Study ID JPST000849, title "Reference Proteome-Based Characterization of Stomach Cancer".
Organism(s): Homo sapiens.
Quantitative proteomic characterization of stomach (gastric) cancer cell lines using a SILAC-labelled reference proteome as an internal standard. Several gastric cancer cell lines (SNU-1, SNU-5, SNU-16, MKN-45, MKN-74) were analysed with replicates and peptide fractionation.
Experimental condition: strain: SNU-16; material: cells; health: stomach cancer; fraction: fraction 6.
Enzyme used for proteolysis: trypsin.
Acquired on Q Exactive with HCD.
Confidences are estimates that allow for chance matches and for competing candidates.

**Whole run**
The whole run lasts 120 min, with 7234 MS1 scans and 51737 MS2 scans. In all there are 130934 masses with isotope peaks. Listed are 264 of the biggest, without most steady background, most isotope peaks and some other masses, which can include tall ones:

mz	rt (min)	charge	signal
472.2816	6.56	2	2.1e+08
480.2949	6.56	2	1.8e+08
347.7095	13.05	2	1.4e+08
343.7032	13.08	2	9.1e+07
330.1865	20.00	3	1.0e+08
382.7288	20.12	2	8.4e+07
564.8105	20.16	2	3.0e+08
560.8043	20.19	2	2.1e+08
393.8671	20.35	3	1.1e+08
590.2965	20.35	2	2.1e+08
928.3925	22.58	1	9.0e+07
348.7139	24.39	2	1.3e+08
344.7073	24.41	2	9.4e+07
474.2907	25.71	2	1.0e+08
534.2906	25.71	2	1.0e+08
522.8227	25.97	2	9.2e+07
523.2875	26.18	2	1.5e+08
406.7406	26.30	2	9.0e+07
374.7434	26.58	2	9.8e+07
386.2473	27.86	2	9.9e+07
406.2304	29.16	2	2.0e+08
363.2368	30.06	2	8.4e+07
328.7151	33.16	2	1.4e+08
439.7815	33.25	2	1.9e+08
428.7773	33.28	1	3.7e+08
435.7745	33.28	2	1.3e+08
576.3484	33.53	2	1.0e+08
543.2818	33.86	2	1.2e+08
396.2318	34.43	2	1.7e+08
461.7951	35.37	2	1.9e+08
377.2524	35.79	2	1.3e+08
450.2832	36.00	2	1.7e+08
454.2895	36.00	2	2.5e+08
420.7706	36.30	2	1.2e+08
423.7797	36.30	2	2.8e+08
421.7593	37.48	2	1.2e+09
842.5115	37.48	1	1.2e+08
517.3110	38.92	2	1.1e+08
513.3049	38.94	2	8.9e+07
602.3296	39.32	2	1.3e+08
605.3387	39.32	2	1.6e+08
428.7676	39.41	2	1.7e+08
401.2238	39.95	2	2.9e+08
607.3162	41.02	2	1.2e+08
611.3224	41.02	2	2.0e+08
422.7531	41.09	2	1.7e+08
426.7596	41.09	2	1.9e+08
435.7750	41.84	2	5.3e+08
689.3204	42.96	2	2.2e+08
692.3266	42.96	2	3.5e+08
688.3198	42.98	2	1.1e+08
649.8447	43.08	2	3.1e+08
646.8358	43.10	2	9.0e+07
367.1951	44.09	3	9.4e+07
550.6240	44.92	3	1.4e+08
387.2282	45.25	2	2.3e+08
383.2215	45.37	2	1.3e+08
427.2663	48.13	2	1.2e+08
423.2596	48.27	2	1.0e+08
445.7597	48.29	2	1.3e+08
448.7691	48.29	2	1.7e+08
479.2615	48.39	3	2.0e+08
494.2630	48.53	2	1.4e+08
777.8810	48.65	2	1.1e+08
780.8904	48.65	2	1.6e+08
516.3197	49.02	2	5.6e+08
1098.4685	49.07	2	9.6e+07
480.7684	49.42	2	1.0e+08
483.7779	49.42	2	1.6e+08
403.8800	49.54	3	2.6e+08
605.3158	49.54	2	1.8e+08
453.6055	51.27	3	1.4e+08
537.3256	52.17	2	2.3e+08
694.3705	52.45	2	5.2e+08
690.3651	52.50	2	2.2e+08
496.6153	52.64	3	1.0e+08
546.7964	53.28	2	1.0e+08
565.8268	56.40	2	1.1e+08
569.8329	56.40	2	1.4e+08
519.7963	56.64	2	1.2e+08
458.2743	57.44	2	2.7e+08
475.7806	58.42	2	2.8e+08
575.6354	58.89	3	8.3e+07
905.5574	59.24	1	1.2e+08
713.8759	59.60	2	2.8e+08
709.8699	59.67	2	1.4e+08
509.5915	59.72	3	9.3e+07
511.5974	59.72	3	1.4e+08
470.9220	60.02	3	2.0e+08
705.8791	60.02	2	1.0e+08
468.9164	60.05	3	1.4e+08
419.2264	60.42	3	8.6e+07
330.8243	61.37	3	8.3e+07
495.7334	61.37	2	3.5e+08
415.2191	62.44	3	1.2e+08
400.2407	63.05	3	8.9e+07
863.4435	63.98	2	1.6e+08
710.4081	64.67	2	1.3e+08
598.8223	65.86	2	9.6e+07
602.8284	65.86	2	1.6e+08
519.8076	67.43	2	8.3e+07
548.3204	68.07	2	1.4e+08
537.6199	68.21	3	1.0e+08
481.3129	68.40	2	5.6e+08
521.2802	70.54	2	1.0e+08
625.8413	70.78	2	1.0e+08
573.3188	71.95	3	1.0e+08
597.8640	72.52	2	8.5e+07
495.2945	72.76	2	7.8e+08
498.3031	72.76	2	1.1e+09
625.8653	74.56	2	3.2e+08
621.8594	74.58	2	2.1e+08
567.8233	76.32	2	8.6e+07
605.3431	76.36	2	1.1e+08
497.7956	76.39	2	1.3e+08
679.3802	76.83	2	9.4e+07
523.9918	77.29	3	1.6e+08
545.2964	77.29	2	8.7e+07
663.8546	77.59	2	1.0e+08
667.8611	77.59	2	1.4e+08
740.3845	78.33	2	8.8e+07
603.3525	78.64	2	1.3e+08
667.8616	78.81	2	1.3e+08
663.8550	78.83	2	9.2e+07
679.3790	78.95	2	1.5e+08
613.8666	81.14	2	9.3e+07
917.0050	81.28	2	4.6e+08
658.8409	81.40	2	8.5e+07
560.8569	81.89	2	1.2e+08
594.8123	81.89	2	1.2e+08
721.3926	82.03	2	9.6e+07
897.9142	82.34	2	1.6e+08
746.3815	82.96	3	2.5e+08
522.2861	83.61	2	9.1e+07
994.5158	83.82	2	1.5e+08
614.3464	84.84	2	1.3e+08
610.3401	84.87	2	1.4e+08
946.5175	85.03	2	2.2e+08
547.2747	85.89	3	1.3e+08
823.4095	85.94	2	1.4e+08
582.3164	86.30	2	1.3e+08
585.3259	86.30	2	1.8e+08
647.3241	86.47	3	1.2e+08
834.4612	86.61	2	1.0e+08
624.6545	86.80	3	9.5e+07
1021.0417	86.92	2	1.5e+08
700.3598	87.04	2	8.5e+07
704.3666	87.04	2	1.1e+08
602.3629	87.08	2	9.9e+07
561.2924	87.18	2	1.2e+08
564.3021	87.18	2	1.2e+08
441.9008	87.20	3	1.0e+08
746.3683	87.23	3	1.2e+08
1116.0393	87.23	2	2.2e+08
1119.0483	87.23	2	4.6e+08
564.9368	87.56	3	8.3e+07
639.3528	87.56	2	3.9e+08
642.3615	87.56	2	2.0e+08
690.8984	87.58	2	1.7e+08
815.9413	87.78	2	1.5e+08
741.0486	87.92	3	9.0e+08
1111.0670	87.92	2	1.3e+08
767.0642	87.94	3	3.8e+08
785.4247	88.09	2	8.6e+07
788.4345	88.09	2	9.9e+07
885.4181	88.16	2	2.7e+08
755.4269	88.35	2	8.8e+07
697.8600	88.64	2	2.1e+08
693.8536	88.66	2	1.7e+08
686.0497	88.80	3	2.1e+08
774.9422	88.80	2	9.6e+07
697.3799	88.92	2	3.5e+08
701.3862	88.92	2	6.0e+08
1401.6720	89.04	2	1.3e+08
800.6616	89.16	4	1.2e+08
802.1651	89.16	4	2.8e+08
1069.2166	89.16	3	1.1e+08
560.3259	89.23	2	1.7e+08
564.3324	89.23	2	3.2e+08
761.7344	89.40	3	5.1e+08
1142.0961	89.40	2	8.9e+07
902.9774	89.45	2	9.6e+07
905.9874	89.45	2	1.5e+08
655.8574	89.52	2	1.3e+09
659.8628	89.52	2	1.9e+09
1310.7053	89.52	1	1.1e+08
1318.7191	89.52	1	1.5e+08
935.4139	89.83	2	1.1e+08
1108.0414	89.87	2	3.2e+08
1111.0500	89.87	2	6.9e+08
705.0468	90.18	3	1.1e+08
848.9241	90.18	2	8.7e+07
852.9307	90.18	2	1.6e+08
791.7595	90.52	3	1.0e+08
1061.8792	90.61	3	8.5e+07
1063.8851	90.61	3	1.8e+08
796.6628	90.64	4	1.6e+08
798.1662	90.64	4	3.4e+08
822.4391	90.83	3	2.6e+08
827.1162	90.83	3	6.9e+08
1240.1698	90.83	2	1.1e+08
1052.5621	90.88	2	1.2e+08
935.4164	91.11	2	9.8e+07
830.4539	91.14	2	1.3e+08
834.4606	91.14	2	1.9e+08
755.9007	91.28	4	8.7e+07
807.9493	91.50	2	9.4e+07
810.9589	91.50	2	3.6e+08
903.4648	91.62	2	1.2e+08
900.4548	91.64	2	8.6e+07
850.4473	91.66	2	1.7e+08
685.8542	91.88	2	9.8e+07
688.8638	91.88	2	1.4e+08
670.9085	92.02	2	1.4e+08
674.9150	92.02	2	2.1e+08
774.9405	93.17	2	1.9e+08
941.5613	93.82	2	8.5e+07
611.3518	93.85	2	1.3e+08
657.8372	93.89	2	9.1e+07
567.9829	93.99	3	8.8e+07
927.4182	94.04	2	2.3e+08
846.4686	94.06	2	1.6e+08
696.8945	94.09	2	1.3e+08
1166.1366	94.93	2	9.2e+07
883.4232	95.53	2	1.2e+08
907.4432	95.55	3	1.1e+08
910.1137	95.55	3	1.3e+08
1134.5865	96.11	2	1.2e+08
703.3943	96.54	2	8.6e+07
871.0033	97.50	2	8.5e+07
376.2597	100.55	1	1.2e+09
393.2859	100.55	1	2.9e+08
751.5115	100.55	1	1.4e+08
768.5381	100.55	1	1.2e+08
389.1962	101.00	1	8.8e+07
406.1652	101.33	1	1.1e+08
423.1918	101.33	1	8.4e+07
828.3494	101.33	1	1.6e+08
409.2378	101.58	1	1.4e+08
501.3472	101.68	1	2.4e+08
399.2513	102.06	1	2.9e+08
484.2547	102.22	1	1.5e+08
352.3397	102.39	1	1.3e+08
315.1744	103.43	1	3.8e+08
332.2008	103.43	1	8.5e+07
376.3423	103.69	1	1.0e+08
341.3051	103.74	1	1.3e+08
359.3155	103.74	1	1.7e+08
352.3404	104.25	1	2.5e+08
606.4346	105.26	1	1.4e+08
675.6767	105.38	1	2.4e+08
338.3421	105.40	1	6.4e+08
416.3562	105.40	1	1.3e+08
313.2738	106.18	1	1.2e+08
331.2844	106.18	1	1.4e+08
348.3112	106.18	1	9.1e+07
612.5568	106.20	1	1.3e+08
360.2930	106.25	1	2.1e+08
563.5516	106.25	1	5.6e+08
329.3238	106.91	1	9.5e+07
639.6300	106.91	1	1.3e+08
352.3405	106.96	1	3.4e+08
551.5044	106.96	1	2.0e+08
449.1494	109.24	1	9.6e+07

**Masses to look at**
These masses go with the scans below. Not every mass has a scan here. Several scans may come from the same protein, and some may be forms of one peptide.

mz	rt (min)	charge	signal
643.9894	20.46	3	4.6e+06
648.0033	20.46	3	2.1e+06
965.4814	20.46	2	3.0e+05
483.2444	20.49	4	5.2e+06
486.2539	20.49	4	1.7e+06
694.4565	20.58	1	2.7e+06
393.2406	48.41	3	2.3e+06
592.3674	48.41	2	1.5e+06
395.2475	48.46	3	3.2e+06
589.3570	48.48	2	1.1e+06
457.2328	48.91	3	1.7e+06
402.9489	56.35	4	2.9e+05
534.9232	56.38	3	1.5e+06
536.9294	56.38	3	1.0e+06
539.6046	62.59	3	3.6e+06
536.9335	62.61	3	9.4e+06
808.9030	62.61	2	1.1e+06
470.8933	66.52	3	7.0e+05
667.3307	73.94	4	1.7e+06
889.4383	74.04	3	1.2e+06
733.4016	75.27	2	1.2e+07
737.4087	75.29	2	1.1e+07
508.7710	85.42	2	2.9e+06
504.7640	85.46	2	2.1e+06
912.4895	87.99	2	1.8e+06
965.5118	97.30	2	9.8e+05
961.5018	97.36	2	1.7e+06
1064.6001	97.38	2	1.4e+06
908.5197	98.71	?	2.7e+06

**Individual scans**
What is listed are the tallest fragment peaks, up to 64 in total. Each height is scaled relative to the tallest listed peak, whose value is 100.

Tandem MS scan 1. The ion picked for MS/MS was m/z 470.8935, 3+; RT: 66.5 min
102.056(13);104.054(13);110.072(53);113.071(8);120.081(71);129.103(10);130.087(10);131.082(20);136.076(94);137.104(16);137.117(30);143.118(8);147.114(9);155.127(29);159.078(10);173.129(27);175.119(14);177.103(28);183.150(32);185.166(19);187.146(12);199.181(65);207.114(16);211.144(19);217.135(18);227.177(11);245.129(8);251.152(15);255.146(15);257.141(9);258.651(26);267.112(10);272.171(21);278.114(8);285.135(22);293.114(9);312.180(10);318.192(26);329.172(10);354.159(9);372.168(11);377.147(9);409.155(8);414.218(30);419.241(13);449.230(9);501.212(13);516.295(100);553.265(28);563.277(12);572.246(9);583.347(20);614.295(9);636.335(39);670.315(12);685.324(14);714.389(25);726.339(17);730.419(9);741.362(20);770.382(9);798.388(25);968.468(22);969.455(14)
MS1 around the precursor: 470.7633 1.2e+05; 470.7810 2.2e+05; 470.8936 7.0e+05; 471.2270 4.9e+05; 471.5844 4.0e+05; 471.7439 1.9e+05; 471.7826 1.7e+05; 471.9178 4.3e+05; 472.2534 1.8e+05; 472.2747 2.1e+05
Proposed sequence: ASFHELYNMYK[+8.0142] 0.99
Source protein: Unconventional myosin-VI (MYO6, Q9UM54)
Annotation: y1+ 155.127; y2+ 318.192; y3+ 449.230; y4+ 563.277; y5+ 726.339; y7+ 968.468; y8++ 553.265; y10++ 670.315; b2+ 159.078; b5+ 572.246; b6+ 685.324; y1-H2O+ 137.117; a2+ 131.082; internal SFH-H2O 354.159; internal SFH 372.168; internal YNM 409.155; internal SFHE 501.212; Imm-E 102.056; Imm-M 104.054; Imm-H 110.072; Imm-F 120.081; Imm-Y 136.076

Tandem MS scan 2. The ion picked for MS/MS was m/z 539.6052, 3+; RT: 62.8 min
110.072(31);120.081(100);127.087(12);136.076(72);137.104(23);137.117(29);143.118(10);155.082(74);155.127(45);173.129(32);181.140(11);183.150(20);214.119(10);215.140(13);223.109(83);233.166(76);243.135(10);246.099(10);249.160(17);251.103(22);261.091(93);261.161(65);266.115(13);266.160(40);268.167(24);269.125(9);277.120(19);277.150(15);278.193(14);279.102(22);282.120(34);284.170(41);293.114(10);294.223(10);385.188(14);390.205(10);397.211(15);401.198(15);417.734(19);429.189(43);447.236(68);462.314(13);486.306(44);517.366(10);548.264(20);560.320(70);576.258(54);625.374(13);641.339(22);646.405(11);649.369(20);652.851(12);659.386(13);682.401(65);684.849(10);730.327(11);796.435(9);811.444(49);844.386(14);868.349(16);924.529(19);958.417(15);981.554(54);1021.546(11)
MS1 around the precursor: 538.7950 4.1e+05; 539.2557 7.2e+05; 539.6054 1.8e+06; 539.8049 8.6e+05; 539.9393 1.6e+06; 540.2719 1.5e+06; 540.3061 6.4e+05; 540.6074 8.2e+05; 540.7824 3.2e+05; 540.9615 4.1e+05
Proposed sequence: GSHFFPGNNVIYEK[+8.0142] 0.99
Source protein: Protein POF1B (POF1B, Q8WVV4)
Annotation: y1+ 155.127; y2+ 284.170; y3+ 447.236; y4+ 560.320; y5+ 659.386; b3+ 282.120; b4+ 429.189; b5+ 576.258; b7+ 730.327; b9+ 958.417; y1-H2O+ 137.117; y2-H2O+ 266.160; a5+ 548.264; internal PGN 269.125; Imm-H 110.072; Imm-F 120.081; Imm-Y 136.076

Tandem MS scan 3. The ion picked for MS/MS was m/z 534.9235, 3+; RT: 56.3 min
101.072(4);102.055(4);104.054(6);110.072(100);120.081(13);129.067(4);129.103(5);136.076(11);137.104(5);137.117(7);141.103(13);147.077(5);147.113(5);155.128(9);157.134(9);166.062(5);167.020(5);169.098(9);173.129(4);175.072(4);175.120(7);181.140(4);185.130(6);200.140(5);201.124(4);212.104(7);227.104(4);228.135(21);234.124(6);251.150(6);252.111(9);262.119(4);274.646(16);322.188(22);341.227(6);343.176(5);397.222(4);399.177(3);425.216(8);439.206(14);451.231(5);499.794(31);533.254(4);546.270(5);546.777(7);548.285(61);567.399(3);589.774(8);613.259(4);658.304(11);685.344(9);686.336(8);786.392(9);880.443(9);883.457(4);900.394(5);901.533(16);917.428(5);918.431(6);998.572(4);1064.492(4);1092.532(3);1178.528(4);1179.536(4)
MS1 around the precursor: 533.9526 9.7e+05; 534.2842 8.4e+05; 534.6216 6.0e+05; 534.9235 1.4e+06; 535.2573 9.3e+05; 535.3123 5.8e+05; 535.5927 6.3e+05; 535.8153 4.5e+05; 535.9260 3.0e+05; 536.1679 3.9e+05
Proposed sequence: SSIHNFMTHPEFR 0.99
Source protein: Plasma membrane calcium-transporting ATPase 1 (ATP2B1, P20020)
Annotation: y1+ 175.120; y2+ 322.188; y3+ 451.231; y4+ 548.285; y4++ 274.646; y5+ 685.344; y5++ 343.176; y6+ 786.392; y7+ 917.428; y9++ 589.774; y10++ 658.304; y10+++ 439.206; b2+ 175.072; b4+ 425.216; a2+ 147.077; a4+ 397.222; internal SI-CO 173.129; internal SI 201.124; internal PE 227.104; internal NF-CO 234.124; internal IH 251.150; internal HN 252.111; internal NF 262.119; internal HNF 399.177; Imm-E 102.055; Imm-M 104.054; Imm-H 110.072; Imm-F 120.081; y7+ isotope 918.431

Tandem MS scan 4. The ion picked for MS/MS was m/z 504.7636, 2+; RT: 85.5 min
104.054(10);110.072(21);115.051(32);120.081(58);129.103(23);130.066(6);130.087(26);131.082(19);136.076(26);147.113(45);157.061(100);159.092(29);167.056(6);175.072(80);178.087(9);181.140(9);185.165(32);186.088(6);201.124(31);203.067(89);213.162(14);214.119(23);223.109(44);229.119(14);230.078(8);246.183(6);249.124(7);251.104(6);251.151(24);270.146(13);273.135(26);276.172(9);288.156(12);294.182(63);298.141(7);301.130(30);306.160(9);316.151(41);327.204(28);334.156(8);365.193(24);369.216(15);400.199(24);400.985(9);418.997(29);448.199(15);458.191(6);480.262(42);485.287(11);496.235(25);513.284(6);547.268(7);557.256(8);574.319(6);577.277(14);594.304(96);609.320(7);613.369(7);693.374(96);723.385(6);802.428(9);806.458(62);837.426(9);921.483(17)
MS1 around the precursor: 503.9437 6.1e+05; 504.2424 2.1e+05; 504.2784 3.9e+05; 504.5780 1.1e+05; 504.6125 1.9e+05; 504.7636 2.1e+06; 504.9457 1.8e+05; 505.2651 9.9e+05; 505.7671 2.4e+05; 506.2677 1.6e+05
Proposed sequence: SDLVNWFK 0.99
Source protein: Nardilysin (NRDC, O43847)
Annotation: y1+ 147.113; y2+ 294.182; y3+ 480.262; y4+ 594.304; y5+ 693.374; y6+ 806.458; y7+ 921.483; b2+ 203.067; b3+ 316.151; y1-H2O+ 129.103; y1-NH3+ 130.087; y2-H2O+ 276.172; y4-NH3+ 577.277; b3-H2O+ 298.141; a2+ 175.072; a3+ 288.156; internal LV-CO 185.165; internal DL-CO 201.124; internal LV 213.162; internal VN 214.119; internal DL 229.119; internal NW-CO 273.135; internal NW 301.130; internal WF-CO 306.160; internal LVN 327.204; internal WF 334.156; internal VNW 400.199; internal NWF 448.199; internal LVNW 513.284; internal VNWF 547.268; Imm-F 120.081; Imm-W 159.092
Probable second peptide in the scan: LHNMIVDLDNVVK (3+), giving y2+ 246.183; b2+ 251.151; b3+ 365.193; b4+ 496.235; y5+ 574.319; b5+ 609.320; y7+ 802.428

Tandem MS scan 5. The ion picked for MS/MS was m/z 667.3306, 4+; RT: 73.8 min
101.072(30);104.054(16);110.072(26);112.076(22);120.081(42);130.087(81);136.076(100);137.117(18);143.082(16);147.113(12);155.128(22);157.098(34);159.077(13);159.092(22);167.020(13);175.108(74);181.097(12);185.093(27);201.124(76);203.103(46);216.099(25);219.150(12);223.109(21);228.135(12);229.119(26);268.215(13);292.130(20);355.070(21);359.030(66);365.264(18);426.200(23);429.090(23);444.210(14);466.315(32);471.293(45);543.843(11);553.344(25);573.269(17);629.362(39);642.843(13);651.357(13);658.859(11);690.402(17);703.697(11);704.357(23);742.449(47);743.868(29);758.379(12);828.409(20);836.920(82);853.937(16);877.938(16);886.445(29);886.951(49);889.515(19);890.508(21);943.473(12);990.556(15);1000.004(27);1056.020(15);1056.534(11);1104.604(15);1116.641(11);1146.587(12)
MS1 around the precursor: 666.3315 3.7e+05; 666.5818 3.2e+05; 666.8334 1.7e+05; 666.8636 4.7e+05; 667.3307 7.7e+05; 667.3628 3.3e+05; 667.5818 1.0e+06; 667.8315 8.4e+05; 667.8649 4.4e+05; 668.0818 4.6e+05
Proposed sequence: TTSSYQNLVWSDHSQELHSPTLK[+8.0142] 0.99
Source protein: Protein POF1B (POF1B, Q8WVV4)
Annotation: y1+ 155.128; y2+ 268.215; y4+ 466.315; y5+ 553.344; y6+ 690.402; y11++ 642.843; y13++ 743.868; y14++ 836.920; y15++ 886.445; y17++ 1000.004; b2+ 203.103; y1-H2O+ 137.117; y14-NH3++ 828.409; y15-NH3++ 877.938; b2-H2O+ 185.093; a2+ 175.108; Imm-Q 101.072; Imm-H 110.072; Imm-Y 136.076; Imm-W 159.092; y15++ isotope 886.951

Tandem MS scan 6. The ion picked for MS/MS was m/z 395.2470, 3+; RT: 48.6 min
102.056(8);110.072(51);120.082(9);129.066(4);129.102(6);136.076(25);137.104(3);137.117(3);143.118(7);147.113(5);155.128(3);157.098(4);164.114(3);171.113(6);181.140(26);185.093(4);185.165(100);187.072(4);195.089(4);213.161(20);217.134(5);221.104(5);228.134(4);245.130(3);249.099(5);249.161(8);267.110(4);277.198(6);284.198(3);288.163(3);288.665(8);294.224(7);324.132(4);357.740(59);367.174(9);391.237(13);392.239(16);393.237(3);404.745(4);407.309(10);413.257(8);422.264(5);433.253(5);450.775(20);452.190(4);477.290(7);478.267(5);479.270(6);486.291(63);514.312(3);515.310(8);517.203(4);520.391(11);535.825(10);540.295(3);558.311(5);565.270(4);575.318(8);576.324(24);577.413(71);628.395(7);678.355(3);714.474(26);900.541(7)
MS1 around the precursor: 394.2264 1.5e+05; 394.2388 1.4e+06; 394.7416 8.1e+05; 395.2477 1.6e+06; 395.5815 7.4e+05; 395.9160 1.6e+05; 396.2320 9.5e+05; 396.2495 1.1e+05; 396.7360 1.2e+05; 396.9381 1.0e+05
Proposed sequence: LVAGEHGLIIR[+6.0201] 0.99
Source protein: Nardilysin (NRDC, O43847)
Annotation: y1+ 181.140; y2+ 294.224; y3+ 407.309; y4+ 520.391; y5+ 577.413; y6+ 714.474; y6++ 357.740; y7++ 422.264; y8+ 900.541; y8++ 450.775; y9++ 486.291; y10++ 535.825; b2+ 213.161; b3+ 284.198; y1-NH3+ 164.114; y2-NH3+ 277.198; y7-H2O++ 413.257; y9-H2O++ 477.290; a2+ 185.165; internal AG 129.066; internal VA-CO 143.118; internal VA 171.113; internal GE 187.072; internal HG 195.089; internal VAG 228.134; internal EH-H2O 249.099; internal EH 267.110; internal GEH 324.132; Imm-E 102.056; Imm-H 110.072

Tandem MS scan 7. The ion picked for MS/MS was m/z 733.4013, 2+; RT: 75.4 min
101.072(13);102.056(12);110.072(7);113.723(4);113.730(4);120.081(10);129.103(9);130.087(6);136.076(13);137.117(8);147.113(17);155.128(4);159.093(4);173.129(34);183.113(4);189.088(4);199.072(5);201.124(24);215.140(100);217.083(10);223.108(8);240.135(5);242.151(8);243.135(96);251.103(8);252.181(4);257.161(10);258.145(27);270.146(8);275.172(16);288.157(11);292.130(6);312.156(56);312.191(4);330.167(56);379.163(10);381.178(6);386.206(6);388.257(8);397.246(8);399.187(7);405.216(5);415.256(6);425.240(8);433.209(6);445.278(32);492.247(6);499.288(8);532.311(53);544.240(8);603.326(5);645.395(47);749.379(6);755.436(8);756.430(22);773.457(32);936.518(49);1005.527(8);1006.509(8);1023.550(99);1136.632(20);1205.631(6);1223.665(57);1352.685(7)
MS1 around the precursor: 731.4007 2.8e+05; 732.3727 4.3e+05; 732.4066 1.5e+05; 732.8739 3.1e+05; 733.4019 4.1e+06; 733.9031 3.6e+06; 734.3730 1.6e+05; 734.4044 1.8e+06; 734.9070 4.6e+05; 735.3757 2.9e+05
Proposed sequence: LESLSYQLSGLQK 0.99
Source protein: Lamin-B2 (LMNB2, Q03252)
Annotation: y1+ 147.113; y2+ 275.172; y3+ 388.257; y4+ 445.278; y5+ 532.311; y6+ 645.395; y7+ 773.457; y8+ 936.518; y9+ 1023.550; y10+ 1136.632; y11+ 1223.665; b2+ 243.135; b3+ 330.167; y1-H2O+ 129.103; y1-NH3+ 130.087; y2-H2O+ 257.161; y2-NH3+ 258.145; y7-H2O+ 755.436; y7-NH3+ 756.430; y11-H2O++ 603.326; b3-H2O+ 312.156; b4-H2O+ 425.240; a2+ 215.140; internal SL-CO 173.129; internal SL-H2O 183.113; internal ES-CO 189.088; internal ES-H2O 199.072; internal SL 201.124; internal ES 217.083; internal SY-CO 223.108; internal QL 242.151; internal SY 251.103; internal SLS-H2O 270.146; internal SLS 288.157; internal YQ 292.130; internal SYQ 379.163; internal QLSG 386.206; internal YQL 405.216; internal LSYQ 492.247; Imm-Q 101.072; Imm-E 102.056; Imm-Y 136.076

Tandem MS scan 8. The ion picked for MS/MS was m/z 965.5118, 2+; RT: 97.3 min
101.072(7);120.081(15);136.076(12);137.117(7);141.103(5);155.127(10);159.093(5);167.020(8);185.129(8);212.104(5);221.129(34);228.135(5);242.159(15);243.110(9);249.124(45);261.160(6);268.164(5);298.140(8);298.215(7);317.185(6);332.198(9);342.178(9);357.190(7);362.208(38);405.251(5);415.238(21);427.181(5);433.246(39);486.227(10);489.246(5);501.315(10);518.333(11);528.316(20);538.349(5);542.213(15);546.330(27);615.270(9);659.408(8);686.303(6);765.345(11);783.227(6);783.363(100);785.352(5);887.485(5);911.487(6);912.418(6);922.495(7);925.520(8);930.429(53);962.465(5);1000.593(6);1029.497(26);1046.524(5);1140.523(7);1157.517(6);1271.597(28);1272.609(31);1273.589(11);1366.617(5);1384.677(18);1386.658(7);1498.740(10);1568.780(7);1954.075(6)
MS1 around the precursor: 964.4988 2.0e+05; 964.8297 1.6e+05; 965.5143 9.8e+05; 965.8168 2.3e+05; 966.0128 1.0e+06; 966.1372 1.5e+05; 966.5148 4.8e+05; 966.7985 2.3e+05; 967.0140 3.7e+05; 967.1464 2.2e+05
Proposed sequence: TFLALINQVFPAEEDSK[+8.0142] 0.99
Source protein: Unconventional myosin-VI (MYO6, Q9UM54)
Annotation: y1+ 155.127; y2+ 242.159; y3+ 357.190; y4+ 486.227; y5+ 615.270; y6+ 686.303; y7+ 783.363; y8+ 930.429; y9+ 1029.497; y11+ 1271.597; y12+ 1384.677; y14+ 1568.780; b2+ 249.124; b3+ 362.208; b4+ 433.246; b5+ 546.330; b6+ 659.408; b9+ 1000.593; y1-H2O+ 137.117; y7-H2O+ 765.345; y8-H2O+ 912.418; y10-NH3+ 1140.523; b4-H2O+ 415.238; b5-H2O+ 528.316; a2+ 221.129; a4+ 405.251; a5+ 518.333; internal LA 185.129; internal IN 228.135; internal NQ 243.110; internal FL 261.160; internal PAE 298.140; internal LAL 298.215; internal FLA 332.198; internal NQV 342.178; internal PAEE 427.181; internal NQVF 489.246; internal PAEED 542.213; Imm-Q 101.072; Imm-F 120.081; y11+ isotope 1272.609

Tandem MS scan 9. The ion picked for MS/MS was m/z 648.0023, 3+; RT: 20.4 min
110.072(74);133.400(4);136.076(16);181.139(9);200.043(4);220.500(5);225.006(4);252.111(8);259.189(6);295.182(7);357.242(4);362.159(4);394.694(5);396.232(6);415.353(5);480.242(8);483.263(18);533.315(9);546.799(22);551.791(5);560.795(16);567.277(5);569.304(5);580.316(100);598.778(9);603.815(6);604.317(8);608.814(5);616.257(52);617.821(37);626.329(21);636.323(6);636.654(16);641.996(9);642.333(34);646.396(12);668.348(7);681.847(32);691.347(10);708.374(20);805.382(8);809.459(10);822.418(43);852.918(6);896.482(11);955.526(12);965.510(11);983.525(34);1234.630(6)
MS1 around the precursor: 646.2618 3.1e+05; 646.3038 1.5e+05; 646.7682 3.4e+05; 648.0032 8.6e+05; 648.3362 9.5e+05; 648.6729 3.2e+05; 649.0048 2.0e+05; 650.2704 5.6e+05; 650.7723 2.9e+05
Proposed sequence: LR[+6.0201]QEIYSSHNQPSTGGR[+6.0201] 0.99
Source protein: Protein POF1B (POF1B, Q8WVV4)
Annotation: y1+ 181.139; y3+ 295.182; y4+ 396.232; y5+ 483.263; y6+ 580.316; y7+ 708.374; y8+ 822.418; y9++ 480.242; y11++ 567.277; b4+ 533.315; b5+ 646.396; b6+ 809.459; b8+ 983.525; b9++ 560.795; b10+ 1234.630; b10++ 617.821; b11++ 681.847; b15++ 852.918; y7-NH3+ 691.347; y8-NH3+ 805.382; b2-NH3+ 259.189; b8-H2O+ 965.510; b9-H2O++ 551.791; b10-H2O++ 608.814; a8+ 955.526; prec-H2O+++ 641.996; prec-NH3+++ 642.333; internal HN 252.111; Imm-H 110.072; Imm-Y 136.076

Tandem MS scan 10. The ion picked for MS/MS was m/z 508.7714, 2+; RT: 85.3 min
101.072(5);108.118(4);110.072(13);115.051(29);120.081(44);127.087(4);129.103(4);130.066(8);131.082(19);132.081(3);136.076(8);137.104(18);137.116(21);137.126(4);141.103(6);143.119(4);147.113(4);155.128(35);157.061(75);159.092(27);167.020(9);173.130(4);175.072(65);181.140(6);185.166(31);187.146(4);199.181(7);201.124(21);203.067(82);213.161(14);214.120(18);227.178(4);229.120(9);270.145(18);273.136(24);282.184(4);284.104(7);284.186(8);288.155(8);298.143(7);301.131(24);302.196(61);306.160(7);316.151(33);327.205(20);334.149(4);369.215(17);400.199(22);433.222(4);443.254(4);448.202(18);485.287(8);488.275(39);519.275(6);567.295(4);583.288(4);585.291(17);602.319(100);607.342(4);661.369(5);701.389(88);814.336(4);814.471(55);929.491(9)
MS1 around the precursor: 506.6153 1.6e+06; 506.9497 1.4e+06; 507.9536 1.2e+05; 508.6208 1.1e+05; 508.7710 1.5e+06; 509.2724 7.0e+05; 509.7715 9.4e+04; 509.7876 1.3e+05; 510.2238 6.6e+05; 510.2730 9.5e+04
Compared with scan 4, this peptide measures about 8.02 Da heavier. Recurring here: scan 4's b2+ and b3+. Moved by the same mass: that scan's y1+ to 155.128, y2+ to 302.196, y3+ to 488.275, y4+ to 602.319, y5+ to 701.389.
Proposed sequence: SDLVNWFK[+8.0142] 0.99
Source protein: Nardilysin (NRDC, O43847)
Annotation: y1+ 155.128; y2+ 302.196; y3+ 488.275; y4+ 602.319; y5+ 701.389; y6+ 814.471; y7+ 929.491; b2+ 203.067; b3+ 316.151; y1-H2O+ 137.116; y2-H2O+ 284.186; y4-NH3+ 585.291; b3-H2O+ 298.143; a2+ 175.072; a3+ 288.155; internal LV-CO 185.166; internal DL-CO 201.124; internal LV 213.161; internal VN 214.120; internal DL 229.120; internal NW-CO 273.136; internal NW 301.131; internal LVN 327.205; internal VNW 400.199; internal NWF 448.202; Imm-F 120.081; Imm-W 159.092

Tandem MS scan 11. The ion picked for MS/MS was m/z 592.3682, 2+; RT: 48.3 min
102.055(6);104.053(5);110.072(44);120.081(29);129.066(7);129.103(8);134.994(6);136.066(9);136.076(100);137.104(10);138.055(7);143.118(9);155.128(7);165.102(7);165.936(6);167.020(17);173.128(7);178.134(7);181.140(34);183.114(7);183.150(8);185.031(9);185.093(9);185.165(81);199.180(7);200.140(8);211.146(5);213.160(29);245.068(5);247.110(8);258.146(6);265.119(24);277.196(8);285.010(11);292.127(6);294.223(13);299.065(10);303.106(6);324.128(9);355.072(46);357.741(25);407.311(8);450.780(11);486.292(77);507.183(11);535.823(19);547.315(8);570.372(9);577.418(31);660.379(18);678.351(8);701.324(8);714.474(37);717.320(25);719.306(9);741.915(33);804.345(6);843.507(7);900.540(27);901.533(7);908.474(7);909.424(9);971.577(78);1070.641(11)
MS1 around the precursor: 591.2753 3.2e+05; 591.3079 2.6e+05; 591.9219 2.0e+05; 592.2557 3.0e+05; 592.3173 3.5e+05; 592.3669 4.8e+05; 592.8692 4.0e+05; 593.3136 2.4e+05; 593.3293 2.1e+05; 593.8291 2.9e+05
Same neutral mass as scan 6, in a different charge state and at about the same time. Shared peaks include that scan's y3+, y5+, y6+, y6++, y8+, y8++, y9++ and y10++.
Proposed sequence: LVAGEHGLIIR[+6.0201] 0.99
Source protein: Nardilysin (NRDC, O43847)
Annotation: y1+ 181.140; y2+ 294.223; y3+ 407.311; y5+ 577.418; y6+ 714.474; y6++ 357.741; y7+ 843.507; y8+ 900.540; y8++ 450.780; y9+ 971.577; y9++ 486.292; y10+ 1070.641; y10++ 535.823; b2+ 213.160; y2-NH3+ 277.196; a2+ 185.165; internal AG 129.066; Imm-E 102.055; Imm-H 110.072

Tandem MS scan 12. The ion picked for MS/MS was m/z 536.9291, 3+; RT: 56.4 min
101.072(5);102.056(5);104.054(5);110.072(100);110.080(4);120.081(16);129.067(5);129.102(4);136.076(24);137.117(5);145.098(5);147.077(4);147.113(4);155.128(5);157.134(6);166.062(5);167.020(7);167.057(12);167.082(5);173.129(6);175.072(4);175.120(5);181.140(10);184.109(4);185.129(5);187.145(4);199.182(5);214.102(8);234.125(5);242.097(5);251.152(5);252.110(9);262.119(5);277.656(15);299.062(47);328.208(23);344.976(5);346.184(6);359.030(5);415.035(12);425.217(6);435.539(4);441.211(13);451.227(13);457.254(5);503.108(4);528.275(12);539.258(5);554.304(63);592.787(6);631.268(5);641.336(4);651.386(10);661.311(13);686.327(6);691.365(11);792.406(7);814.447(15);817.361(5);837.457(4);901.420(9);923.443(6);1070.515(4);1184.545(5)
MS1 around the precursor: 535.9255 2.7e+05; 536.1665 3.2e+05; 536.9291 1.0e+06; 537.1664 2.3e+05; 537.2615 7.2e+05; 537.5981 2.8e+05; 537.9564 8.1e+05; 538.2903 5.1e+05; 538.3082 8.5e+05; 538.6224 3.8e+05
Compared with scan 3, the neutral mass is about 6.02 Da heavier. The peaks in common include that scan's b2+ and b4+. Moved by the same mass, divided by the ion's charge: scan 3's y1+ to 181.140, y2+ to 328.208, y3+ to 457.254, y4+ to 554.304, y4++ to 277.656.
Proposed sequence: SSIHNFMTHPEFR[+6.0201] 0.99
Source protein: Plasma membrane calcium-transporting ATPase 1 (ATP2B1, P20020)
Annotation: y1+ 181.140; y2+ 328.208; y3+ 457.254; y4+ 554.304; y4++ 277.656; y5+ 691.365; y5++ 346.184; y6+ 792.406; y7+ 923.443; y8+ 1070.515; y9+ 1184.545; y9++ 592.787; y10++ 661.311; y10+++ 441.211; b2+ 175.072; b4+ 425.217; b5+ 539.258; b6+ 686.327; b7+ 817.361; a2+ 147.077; internal NF-CO 234.125; internal IH 251.152; internal HN 252.110; internal NF 262.119; Imm-E 102.056; Imm-M 104.054; Imm-H 110.072; Imm-F 120.081

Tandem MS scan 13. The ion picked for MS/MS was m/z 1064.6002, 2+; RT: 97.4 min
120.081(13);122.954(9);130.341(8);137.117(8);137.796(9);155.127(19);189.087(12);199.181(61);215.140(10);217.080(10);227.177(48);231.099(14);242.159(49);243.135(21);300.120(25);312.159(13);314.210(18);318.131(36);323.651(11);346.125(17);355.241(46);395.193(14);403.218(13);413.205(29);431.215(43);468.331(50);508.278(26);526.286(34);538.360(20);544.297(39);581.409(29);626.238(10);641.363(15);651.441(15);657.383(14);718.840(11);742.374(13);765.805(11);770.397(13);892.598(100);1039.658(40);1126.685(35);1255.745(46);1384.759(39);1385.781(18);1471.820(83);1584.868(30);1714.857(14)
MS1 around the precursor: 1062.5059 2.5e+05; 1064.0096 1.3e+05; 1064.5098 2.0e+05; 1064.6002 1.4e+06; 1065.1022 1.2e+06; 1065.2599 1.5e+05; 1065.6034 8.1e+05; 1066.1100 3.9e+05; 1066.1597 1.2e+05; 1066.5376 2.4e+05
Proposed sequence: ILSTELSEESFPTLLLISK[+8.0142] 0.99
Source protein: Kinetochore-associated protein 1 (KNTC1, P50748)
Annotation: y1+ 155.127; y2+ 242.159; y3+ 355.241; y4+ 468.331; y5+ 581.409; y8+ 892.598; y9+ 1039.658; y10+ 1126.685; y11+ 1255.745; y12+ 1384.759; y13+ 1471.820; y14+ 1584.868; b2+ 227.177; b3+ 314.210; b5+ 544.297; b6+ 657.383; y1-H2O+ 137.117; b5-H2O+ 526.286; a2+ 199.181; internal ST 189.087; internal TL 215.140; internal SE 217.080; internal TE 231.099; internal EL 243.135; internal STE-H2O 300.120; internal STE 318.131; internal SEE 346.125; internal LSTE 431.215; internal PTLLL 538.360; internal PTLLLI 651.441; Imm-F 120.081

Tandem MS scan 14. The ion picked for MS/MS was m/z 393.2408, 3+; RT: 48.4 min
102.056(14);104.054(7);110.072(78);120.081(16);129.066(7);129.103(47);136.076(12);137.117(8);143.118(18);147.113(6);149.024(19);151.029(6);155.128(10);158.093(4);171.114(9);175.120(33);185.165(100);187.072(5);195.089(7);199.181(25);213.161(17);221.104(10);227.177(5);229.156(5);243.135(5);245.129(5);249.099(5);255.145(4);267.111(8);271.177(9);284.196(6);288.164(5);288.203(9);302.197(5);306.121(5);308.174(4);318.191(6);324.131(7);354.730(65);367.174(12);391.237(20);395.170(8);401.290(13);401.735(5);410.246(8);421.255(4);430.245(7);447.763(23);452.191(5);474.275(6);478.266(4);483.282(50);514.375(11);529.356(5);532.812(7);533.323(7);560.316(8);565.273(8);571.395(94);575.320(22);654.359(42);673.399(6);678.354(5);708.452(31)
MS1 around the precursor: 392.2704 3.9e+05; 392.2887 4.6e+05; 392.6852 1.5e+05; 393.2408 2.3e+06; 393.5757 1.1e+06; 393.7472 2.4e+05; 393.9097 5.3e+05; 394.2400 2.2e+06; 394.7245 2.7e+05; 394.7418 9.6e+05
Relative to scan 6, this peptide measures about 6.02 Da lighter. Recurring here: that scan's b2+ and b3+. Shifted by that mass: scan 6's y1+ to 175.120, y2+ to 288.203, y3+ to 401.290, y4+ to 514.375, y5+ to 571.395.
Proposed sequence: LVAGEHGLIIR 0.99
Source protein: Nardilysin (NRDC, O43847)
Annotation: y1+ 175.120; y2+ 288.203; y3+ 401.290; y4+ 514.375; y5+ 571.395; y6+ 708.452; y6++ 354.730; y8++ 447.763; y9++ 483.282; y10++ 532.812; b2+ 213.161; b3+ 284.196; y1-NH3+ 158.093; y2-NH3+ 271.177; y7-H2O++ 410.246; y9-H2O++ 474.275; a2+ 185.165; internal AG 129.066; internal VA-CO 143.118; internal VA 171.114; internal GE 187.072; internal HG 195.089; internal LI-CO 199.181; internal LI 227.177; internal EH-H2O 249.099; internal EH 267.111; internal GEH-H2O 306.121; internal HGL 308.174; internal GEH 324.131; internal AGEH 395.170; internal HGLI 421.255; Imm-E 102.056; Imm-H 110.072

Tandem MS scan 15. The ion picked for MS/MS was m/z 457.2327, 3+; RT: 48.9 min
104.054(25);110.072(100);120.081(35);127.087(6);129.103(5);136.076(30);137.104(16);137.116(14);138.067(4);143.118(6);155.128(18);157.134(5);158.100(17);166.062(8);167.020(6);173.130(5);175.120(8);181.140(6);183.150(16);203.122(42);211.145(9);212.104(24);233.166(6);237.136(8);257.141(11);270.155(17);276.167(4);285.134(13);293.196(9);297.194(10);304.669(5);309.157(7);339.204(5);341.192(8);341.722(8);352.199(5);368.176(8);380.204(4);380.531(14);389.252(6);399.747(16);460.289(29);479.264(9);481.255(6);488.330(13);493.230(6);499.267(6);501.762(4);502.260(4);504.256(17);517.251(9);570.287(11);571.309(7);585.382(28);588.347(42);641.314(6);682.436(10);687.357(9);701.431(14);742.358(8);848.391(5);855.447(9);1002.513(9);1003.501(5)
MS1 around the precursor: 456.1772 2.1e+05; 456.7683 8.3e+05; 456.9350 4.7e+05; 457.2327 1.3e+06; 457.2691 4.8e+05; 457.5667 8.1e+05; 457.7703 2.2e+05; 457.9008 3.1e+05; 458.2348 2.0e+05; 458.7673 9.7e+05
Proposed sequence: MVHFLTHYADK[+8.0142] 0.99
Source protein: PAT complex subunit CCDC47 (CCDC47, Q96A33)
Annotation: y1+ 155.128; y2+ 270.155; y3+ 341.192; y4+ 504.256; y5+ 641.314; y6+ 742.358; y7+ 855.447; y8+ 1002.513; y8++ 501.762; y9++ 570.287; y9+++ 380.531; b3+ 368.176; y1-H2O+ 137.116; a2+ 203.122; internal VH 237.136; internal HF-CO 257.141; internal HF 285.134; internal LTH 352.199; internal HFLT 499.267; Imm-M 104.054; Imm-H 110.072; Imm-F 120.081; Imm-Y 136.076; y8++ isotope 502.260

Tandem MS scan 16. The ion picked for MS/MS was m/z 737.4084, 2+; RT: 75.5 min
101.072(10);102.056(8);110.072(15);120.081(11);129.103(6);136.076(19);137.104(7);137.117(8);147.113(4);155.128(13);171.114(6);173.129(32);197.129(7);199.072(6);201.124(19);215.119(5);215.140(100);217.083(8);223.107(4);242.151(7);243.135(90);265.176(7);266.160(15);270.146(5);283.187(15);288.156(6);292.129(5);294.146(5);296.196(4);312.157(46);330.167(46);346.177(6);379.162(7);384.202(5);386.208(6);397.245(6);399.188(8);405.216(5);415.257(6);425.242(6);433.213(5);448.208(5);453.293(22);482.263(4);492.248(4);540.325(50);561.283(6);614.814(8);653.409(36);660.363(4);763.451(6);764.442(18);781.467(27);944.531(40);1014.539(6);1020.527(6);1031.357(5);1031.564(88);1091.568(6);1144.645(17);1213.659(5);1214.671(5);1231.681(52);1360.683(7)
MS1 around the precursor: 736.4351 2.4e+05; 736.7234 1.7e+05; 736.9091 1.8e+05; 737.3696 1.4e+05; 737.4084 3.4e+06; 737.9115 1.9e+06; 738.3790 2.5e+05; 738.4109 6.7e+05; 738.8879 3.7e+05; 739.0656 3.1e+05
Against scan 7, this peptide measures about 8.01 Da heavier. Shared peaks include that scan's b2+ and b3+. Shifted by that mass: that scan's y1+ to 155.128, y2+ to 283.187, y4+ to 453.293, y5+ to 540.325, y6+ to 653.409.
Proposed sequence: LESLSYQLSGLQK[+8.0142] 0.99
Source protein: Lamin-B2 (LMNB2, Q03252)
Annotation: y1+ 155.128; y2+ 283.187; y4+ 453.293; y5+ 540.325; y6+ 653.409; y7+ 781.467; y8+ 944.531; y9+ 1031.564; y10+ 1144.645; y11+ 1231.681; b2+ 243.135; b3+ 330.167; y1-H2O+ 137.117; y2-H2O+ 265.176; y2-NH3+ 266.160; y7-H2O+ 763.451; y7-NH3+ 764.442; y9-NH3+ 1014.539; b3-H2O+ 312.157; b4-H2O+ 425.242; a2+ 215.140; internal GL 171.114; internal SL-CO 173.129; internal ES-H2O 199.072; internal SL 201.124; internal ES 217.083; internal QL 242.151; internal SLS-H2O 270.146; internal SLS 288.156; internal YQ 292.129; internal SYQ 379.162; internal QLSG 386.208; internal YQL 405.216; internal LSYQ 492.248; Imm-Q 101.072; Imm-E 102.056; Imm-Y 136.076

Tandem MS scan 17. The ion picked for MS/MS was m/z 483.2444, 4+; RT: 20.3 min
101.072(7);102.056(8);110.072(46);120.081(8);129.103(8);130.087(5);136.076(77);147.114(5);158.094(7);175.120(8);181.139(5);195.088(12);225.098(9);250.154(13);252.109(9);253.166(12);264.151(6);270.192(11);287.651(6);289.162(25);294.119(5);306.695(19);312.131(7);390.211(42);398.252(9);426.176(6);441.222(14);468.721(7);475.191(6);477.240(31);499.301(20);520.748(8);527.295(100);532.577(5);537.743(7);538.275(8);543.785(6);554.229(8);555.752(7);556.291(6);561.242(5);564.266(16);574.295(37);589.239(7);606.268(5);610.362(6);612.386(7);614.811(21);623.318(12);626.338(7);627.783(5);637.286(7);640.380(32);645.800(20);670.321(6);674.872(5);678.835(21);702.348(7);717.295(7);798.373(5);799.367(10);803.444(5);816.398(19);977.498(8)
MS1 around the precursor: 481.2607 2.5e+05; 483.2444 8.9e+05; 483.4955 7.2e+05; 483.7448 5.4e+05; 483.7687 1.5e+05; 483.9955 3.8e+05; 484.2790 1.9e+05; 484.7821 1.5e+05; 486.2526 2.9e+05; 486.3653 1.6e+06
Proposed sequence: LRQEIYSSHNQPSTGGR 0.99
Source protein: Protein POF1B (POF1B, Q8WVV4)
Annotation: y1+ 175.120; y3+ 289.162; y4+ 390.211; y5+ 477.240; y6+ 574.295; y6++ 287.651; y7+ 702.348; y8+ 816.398; y10++ 520.748; y11++ 564.266; y12++ 645.800; b2+ 270.192; b3+ 398.252; b4+ 527.295; b4++ 264.151; b5+ 640.380; b6+ 803.444; b8+ 977.498; b10++ 614.811; b11++ 678.835; y1-NH3+ 158.094; y6-H2O+ 556.291; y8-NH3+ 799.367; y9-NH3++ 468.721; y11-NH3++ 555.752; y12-NH3++ 637.286; b2-NH3+ 253.166; b11-NH3++ 670.321; a4+ 499.301; a5+ 612.386; internal SH 225.098; internal HN 252.109; internal SSH-H2O 294.119; internal SSH 312.131; internal SSHN 426.176; internal YSSH 475.191; Imm-Q 101.072; Imm-E 102.056; Imm-H 110.072; Imm-Y 136.076

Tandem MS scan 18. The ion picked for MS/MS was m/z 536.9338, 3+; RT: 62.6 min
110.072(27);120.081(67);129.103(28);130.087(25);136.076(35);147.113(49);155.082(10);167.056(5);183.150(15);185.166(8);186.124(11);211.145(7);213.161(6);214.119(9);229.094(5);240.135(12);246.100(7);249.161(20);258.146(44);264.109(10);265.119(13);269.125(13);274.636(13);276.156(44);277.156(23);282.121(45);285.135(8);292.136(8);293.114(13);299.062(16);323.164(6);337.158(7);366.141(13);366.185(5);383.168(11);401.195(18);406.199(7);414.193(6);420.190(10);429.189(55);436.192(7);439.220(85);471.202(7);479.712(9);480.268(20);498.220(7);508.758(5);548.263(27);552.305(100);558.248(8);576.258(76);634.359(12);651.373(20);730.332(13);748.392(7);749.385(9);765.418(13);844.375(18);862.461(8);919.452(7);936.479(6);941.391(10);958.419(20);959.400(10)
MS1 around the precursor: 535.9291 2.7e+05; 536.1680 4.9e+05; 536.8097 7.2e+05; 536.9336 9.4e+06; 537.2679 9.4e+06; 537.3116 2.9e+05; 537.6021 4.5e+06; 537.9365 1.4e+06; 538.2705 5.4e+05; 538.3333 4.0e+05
Relative to scan 2, this peptide measures about 8.01 Da lighter. The peaks in common include scan 2's b3+, b4+, b5+, b7+ and b9+. Moved by the same mass: scan 2's y1+ to 147.113, y2+ to 276.156, y3+ to 439.220, y4+ to 552.305, y5+ to 651.373.
Proposed sequence: GSHFFPGNNVIYEK 0.99
Source protein: Protein POF1B (POF1B, Q8WVV4)
Annotation: y1+ 147.113; y2+ 276.156; y3+ 439.220; y4+ 552.305; y5+ 651.373; y6+ 765.418; y8+ 936.479; b3+ 282.121; b4+ 429.189; b5+ 576.258; b6++ 337.158; b7+ 730.332; b8+ 844.375; b9+ 958.419; b9++ 479.712; y1-H2O+ 129.103; y1-NH3+ 130.087; y2-H2O+ 258.146; y6-NH3+ 748.392; y8-NH3+ 919.452; y9-NH3++ 508.758; b3-H2O+ 264.109; b5-H2O+ 558.248; b9-NH3+ 941.391; b9-NH3++ 471.202; a4+ 401.195; a5+ 548.263; internal PG 155.082; internal VI-CO 185.166; internal NV-CO 186.124; internal VI 213.161; internal NV 214.119; internal NN 229.094; internal IY-CO 249.161; internal YE-CO 265.119; internal PGN 269.125; internal IY 277.156; internal HF 285.135; internal YE 293.114; internal PGNN 383.168; internal IYE 406.199; Imm-H 110.072; Imm-F 120.081; Imm-Y 136.076

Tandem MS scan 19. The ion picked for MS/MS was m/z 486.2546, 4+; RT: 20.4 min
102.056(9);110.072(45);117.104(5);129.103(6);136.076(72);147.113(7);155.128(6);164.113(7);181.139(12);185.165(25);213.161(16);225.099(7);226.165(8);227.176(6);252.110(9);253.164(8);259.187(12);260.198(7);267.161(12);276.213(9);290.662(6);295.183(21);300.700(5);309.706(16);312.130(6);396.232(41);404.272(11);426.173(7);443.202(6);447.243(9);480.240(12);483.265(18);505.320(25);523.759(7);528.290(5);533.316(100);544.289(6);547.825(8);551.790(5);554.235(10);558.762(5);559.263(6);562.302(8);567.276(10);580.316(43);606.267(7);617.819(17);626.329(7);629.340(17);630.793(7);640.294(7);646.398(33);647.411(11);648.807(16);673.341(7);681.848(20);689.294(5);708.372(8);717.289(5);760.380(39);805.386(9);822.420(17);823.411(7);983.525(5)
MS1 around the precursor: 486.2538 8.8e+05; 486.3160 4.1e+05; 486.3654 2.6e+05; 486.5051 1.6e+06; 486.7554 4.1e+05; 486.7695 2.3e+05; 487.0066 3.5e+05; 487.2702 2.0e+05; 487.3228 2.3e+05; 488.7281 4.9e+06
Same neutral mass as scan 9, in a different charge state and at about the same time. The peaks in common include that scan's y3+, y4+, y5+, y6+, y7+, y8+, y9++ and y11++.
Proposed sequence: LR[+6.0201]QEIYSSHNQPSTGGR[+6.0201] 0.99
Source protein: Protein POF1B (POF1B, Q8WVV4)
Annotation: y1+ 181.139; y3+ 295.183; y4+ 396.232; y5+ 483.265; y6+ 580.316; y6++ 290.662; y7+ 708.372; y8+ 822.420; y9++ 480.240; y10++ 523.759; y11++ 567.276; y12++ 648.807; b2+ 276.213; b3+ 404.272; b4+ 533.316; b4++ 267.161; b5+ 646.398; b8+ 983.525; b10++ 617.819; b11++ 681.848; y1-NH3+ 164.113; y6-H2O+ 562.302; y8-NH3+ 805.386; y11-NH3++ 558.762; y12-NH3++ 640.294; b2-NH3+ 259.187; b9-H2O++ 551.790; b11-NH3++ 673.341; a4+ 505.320; internal SH 225.099; internal HN 252.110; internal SSH 312.130; internal SSHN 426.173; Imm-E 102.056; Imm-H 110.072; Imm-Y 136.076; y11-NH3++ isotope 559.263

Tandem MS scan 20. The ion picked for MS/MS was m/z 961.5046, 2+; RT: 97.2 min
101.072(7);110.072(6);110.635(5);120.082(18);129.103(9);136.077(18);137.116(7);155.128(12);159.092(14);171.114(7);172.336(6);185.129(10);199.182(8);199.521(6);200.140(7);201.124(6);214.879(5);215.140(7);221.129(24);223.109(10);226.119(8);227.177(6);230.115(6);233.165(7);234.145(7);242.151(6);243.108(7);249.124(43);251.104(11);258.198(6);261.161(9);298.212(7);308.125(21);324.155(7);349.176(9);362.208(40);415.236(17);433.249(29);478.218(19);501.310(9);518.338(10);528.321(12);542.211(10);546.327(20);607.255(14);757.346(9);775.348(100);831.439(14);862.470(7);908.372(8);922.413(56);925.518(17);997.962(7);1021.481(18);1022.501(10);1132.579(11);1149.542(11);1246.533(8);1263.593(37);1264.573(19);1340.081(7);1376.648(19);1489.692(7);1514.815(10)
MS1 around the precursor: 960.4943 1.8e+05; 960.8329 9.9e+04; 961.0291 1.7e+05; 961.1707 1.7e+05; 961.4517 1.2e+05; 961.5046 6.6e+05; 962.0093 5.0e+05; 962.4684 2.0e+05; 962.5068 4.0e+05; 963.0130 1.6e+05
Compared with scan 8, the neutral mass is about 8.01 Da lighter. Recurring here: that scan's b2+, b3+, b4+ and b5+. Moved by the same mass: scan 8's y2+ to 234.145, y3+ to 349.176, y4+ to 478.218, y5+ to 607.255, y7+ to 775.348.
Proposed sequence: TFLALINQVFPAEEDSK 0.99
Source protein: Unconventional myosin-VI (MYO6, Q9UM54)
Annotation: y2+ 234.145; y3+ 349.176; y4+ 478.218; y5+ 607.255; y7+ 775.348; y8+ 922.413; y9+ 1021.481; y10+ 1149.542; y11+ 1263.593; y12+ 1376.648; b2+ 249.124; b3+ 362.208; b4+ 433.249; b5+ 546.327; y1-H2O+ 129.103; y7-H2O+ 757.346; b4-H2O+ 415.236; b5-H2O+ 528.321; a2+ 221.129; a5+ 518.338; internal LA 185.129; internal LI-CO 199.182; internal LI 227.177; internal FL-CO 233.165; internal NQ 243.108; internal FL 261.161; internal LAL 298.212; internal PAEED 542.211; Imm-Q 101.072; Imm-F 120.082

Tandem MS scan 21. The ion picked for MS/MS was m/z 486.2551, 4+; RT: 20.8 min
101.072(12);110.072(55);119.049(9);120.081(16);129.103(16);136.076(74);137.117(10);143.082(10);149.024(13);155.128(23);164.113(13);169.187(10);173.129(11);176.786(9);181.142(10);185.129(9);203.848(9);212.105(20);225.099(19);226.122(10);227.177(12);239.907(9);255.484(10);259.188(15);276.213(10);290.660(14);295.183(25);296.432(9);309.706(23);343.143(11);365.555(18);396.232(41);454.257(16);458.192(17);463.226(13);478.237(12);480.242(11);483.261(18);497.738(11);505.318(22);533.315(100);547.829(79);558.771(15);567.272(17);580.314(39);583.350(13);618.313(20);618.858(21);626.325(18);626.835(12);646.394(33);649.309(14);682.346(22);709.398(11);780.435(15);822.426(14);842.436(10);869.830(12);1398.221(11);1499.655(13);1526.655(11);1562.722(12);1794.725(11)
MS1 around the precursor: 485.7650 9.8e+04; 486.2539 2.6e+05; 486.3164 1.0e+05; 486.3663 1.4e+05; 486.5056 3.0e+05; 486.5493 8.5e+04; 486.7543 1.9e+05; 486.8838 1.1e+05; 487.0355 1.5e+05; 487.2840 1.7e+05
The same precursor as scan 19 and at about the same time. Shared peaks include that scan's y3+, y4+, y5+, y6+, y6++, y8+, y9++ and y11++.
Proposed sequence: LR[+6.0201]QEIYSSHNQPSTGGR[+6.0201] 0.99
Source protein: Protein POF1B (POF1B, Q8WVV4)
Annotation: y1+ 181.142; y3+ 295.183; y4+ 396.232; y5+ 483.261; y6+ 580.314; y6++ 290.660; y8+ 822.426; y9++ 480.242; y11++ 567.272; b2+ 276.213; b4+ 533.315; b5+ 646.394; y1-NH3+ 164.113; y11-NH3++ 558.771; b2-NH3+ 259.188; a4+ 505.318; internal SH 225.099; Imm-Q 101.072; Imm-H 110.072; Imm-Y 136.076

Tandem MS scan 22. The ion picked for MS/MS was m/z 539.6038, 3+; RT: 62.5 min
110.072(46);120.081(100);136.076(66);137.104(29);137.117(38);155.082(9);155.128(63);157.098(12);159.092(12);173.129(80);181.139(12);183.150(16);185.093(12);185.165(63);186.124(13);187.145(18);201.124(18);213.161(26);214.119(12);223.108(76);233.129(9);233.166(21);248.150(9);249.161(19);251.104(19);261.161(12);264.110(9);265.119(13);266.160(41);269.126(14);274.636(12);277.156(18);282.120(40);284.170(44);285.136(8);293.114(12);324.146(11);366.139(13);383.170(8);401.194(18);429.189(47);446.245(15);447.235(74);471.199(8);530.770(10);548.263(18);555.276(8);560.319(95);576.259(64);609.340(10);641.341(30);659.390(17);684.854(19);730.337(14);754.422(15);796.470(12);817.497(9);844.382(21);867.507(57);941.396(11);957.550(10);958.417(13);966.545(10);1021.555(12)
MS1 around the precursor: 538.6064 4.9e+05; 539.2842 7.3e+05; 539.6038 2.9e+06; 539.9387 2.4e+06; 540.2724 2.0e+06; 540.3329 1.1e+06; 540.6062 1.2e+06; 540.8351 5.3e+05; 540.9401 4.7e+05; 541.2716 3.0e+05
Same precursor as scan 2 and at about the same time. The peaks in common include that scan's b5+, b7+, b9+, y1+, y2+, y3+, y4+ and y5+.
Proposed sequence: GSHFFPGNNVIYEK[+8.0142] 0.99
Source protein: Protein POF1B (POF1B, Q8WVV4)
Annotation: y1+ 155.128; y2+ 284.170; y3+ 447.235; y4+ 560.319; y5+ 659.390; b3+ 282.120; b4+ 429.189; b5+ 576.259; b7+ 730.337; b8+ 844.382; b9+ 958.417; y1-H2O+ 137.117; y2-H2O+ 266.160; b3-H2O+ 264.110; b9-NH3+ 941.396; b9-NH3++ 471.199; a4+ 401.194; a5+ 548.263; internal PG 155.082; internal VI-CO 185.165; internal NV-CO 186.124; internal VI 213.161; internal NV 214.119; internal IY-CO 249.161; internal YE-CO 265.119; internal PGN 269.126; internal IY 277.156; internal HF 285.136; internal YE 293.114; internal PGNN 383.170; Imm-H 110.072; Imm-F 120.081; Imm-Y 136.076

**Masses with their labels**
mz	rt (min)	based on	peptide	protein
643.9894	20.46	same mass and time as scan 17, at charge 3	LRQEIYSSHNQPSTGGR	POF1B
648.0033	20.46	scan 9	LR[+6.0201]QEIYSSHNQPSTGGR[+6.0201]	POF1B
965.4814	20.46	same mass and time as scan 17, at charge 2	LRQEIYSSHNQPSTGGR	POF1B
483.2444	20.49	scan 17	LRQEIYSSHNQPSTGGR	POF1B
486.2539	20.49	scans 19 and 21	LR[+6.0201]QEIYSSHNQPSTGGR[+6.0201]	POF1B
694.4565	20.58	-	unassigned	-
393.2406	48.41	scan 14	LVAGEHGLIIR	NRDC
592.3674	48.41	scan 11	LVAGEHGLIIR[+6.0201]	NRDC
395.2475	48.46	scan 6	LVAGEHGLIIR[+6.0201]	NRDC
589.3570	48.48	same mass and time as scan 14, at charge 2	LVAGEHGLIIR	NRDC
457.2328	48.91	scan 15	MVHFLTHYADK[+8.0142]	CCDC47
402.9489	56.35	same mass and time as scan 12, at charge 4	SSIHNFMTHPEFR[+6.0201]	ATP2B1
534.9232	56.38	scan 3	SSIHNFMTHPEFR	ATP2B1
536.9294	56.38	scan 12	SSIHNFMTHPEFR[+6.0201]	ATP2B1
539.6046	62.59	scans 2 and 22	GSHFFPGNNVIYEK[+8.0142]	POF1B
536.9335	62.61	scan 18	GSHFFPGNNVIYEK	POF1B
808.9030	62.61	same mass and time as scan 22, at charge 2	GSHFFPGNNVIYEK[+8.0142]	POF1B
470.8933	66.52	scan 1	ASFHELYNMYK[+8.0142]	MYO6
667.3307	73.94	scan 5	TTSSYQNLVWSDHSQELHSPTLK[+8.0142]	POF1B
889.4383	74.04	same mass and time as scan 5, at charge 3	TTSSYQNLVWSDHSQELHSPTLK[+8.0142]	POF1B
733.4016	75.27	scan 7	LESLSYQLSGLQK	LMNB2
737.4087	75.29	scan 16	LESLSYQLSGLQK[+8.0142]	LMNB2
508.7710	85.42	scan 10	SDLVNWFK[+8.0142]	NRDC
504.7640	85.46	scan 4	SDLVNWFK	NRDC
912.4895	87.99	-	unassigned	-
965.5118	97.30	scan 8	TFLALINQVFPAEEDSK[+8.0142]	MYO6
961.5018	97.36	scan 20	TFLALINQVFPAEEDSK	MYO6
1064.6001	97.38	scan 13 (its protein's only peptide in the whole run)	ILSTELSEESFPTLLLISK[+8.0142]	KNTC1 (rests on one peptide)
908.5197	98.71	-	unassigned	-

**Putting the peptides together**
- Scans 1, 8 and 20: 2 peptides of Unconventional myosin-VI (MYO6, Q9UM54). These scans cover residues 40-56 and 709-719 of its 1294 residues.
- Scans 2, 5, 9, 17, 18, 19, 21 and 22: 3 peptides of Protein POF1B (POF1B, Q8WVV4). These scans cover residues 80-102, 155-168 and 527-543 of its 589 residues.
- Scans 4, 6, 10, 11 and 14: 2 peptides of Nardilysin (NRDC, O43847). These scans cover residues 752-762 and 1066-1073 of its 1151 residues.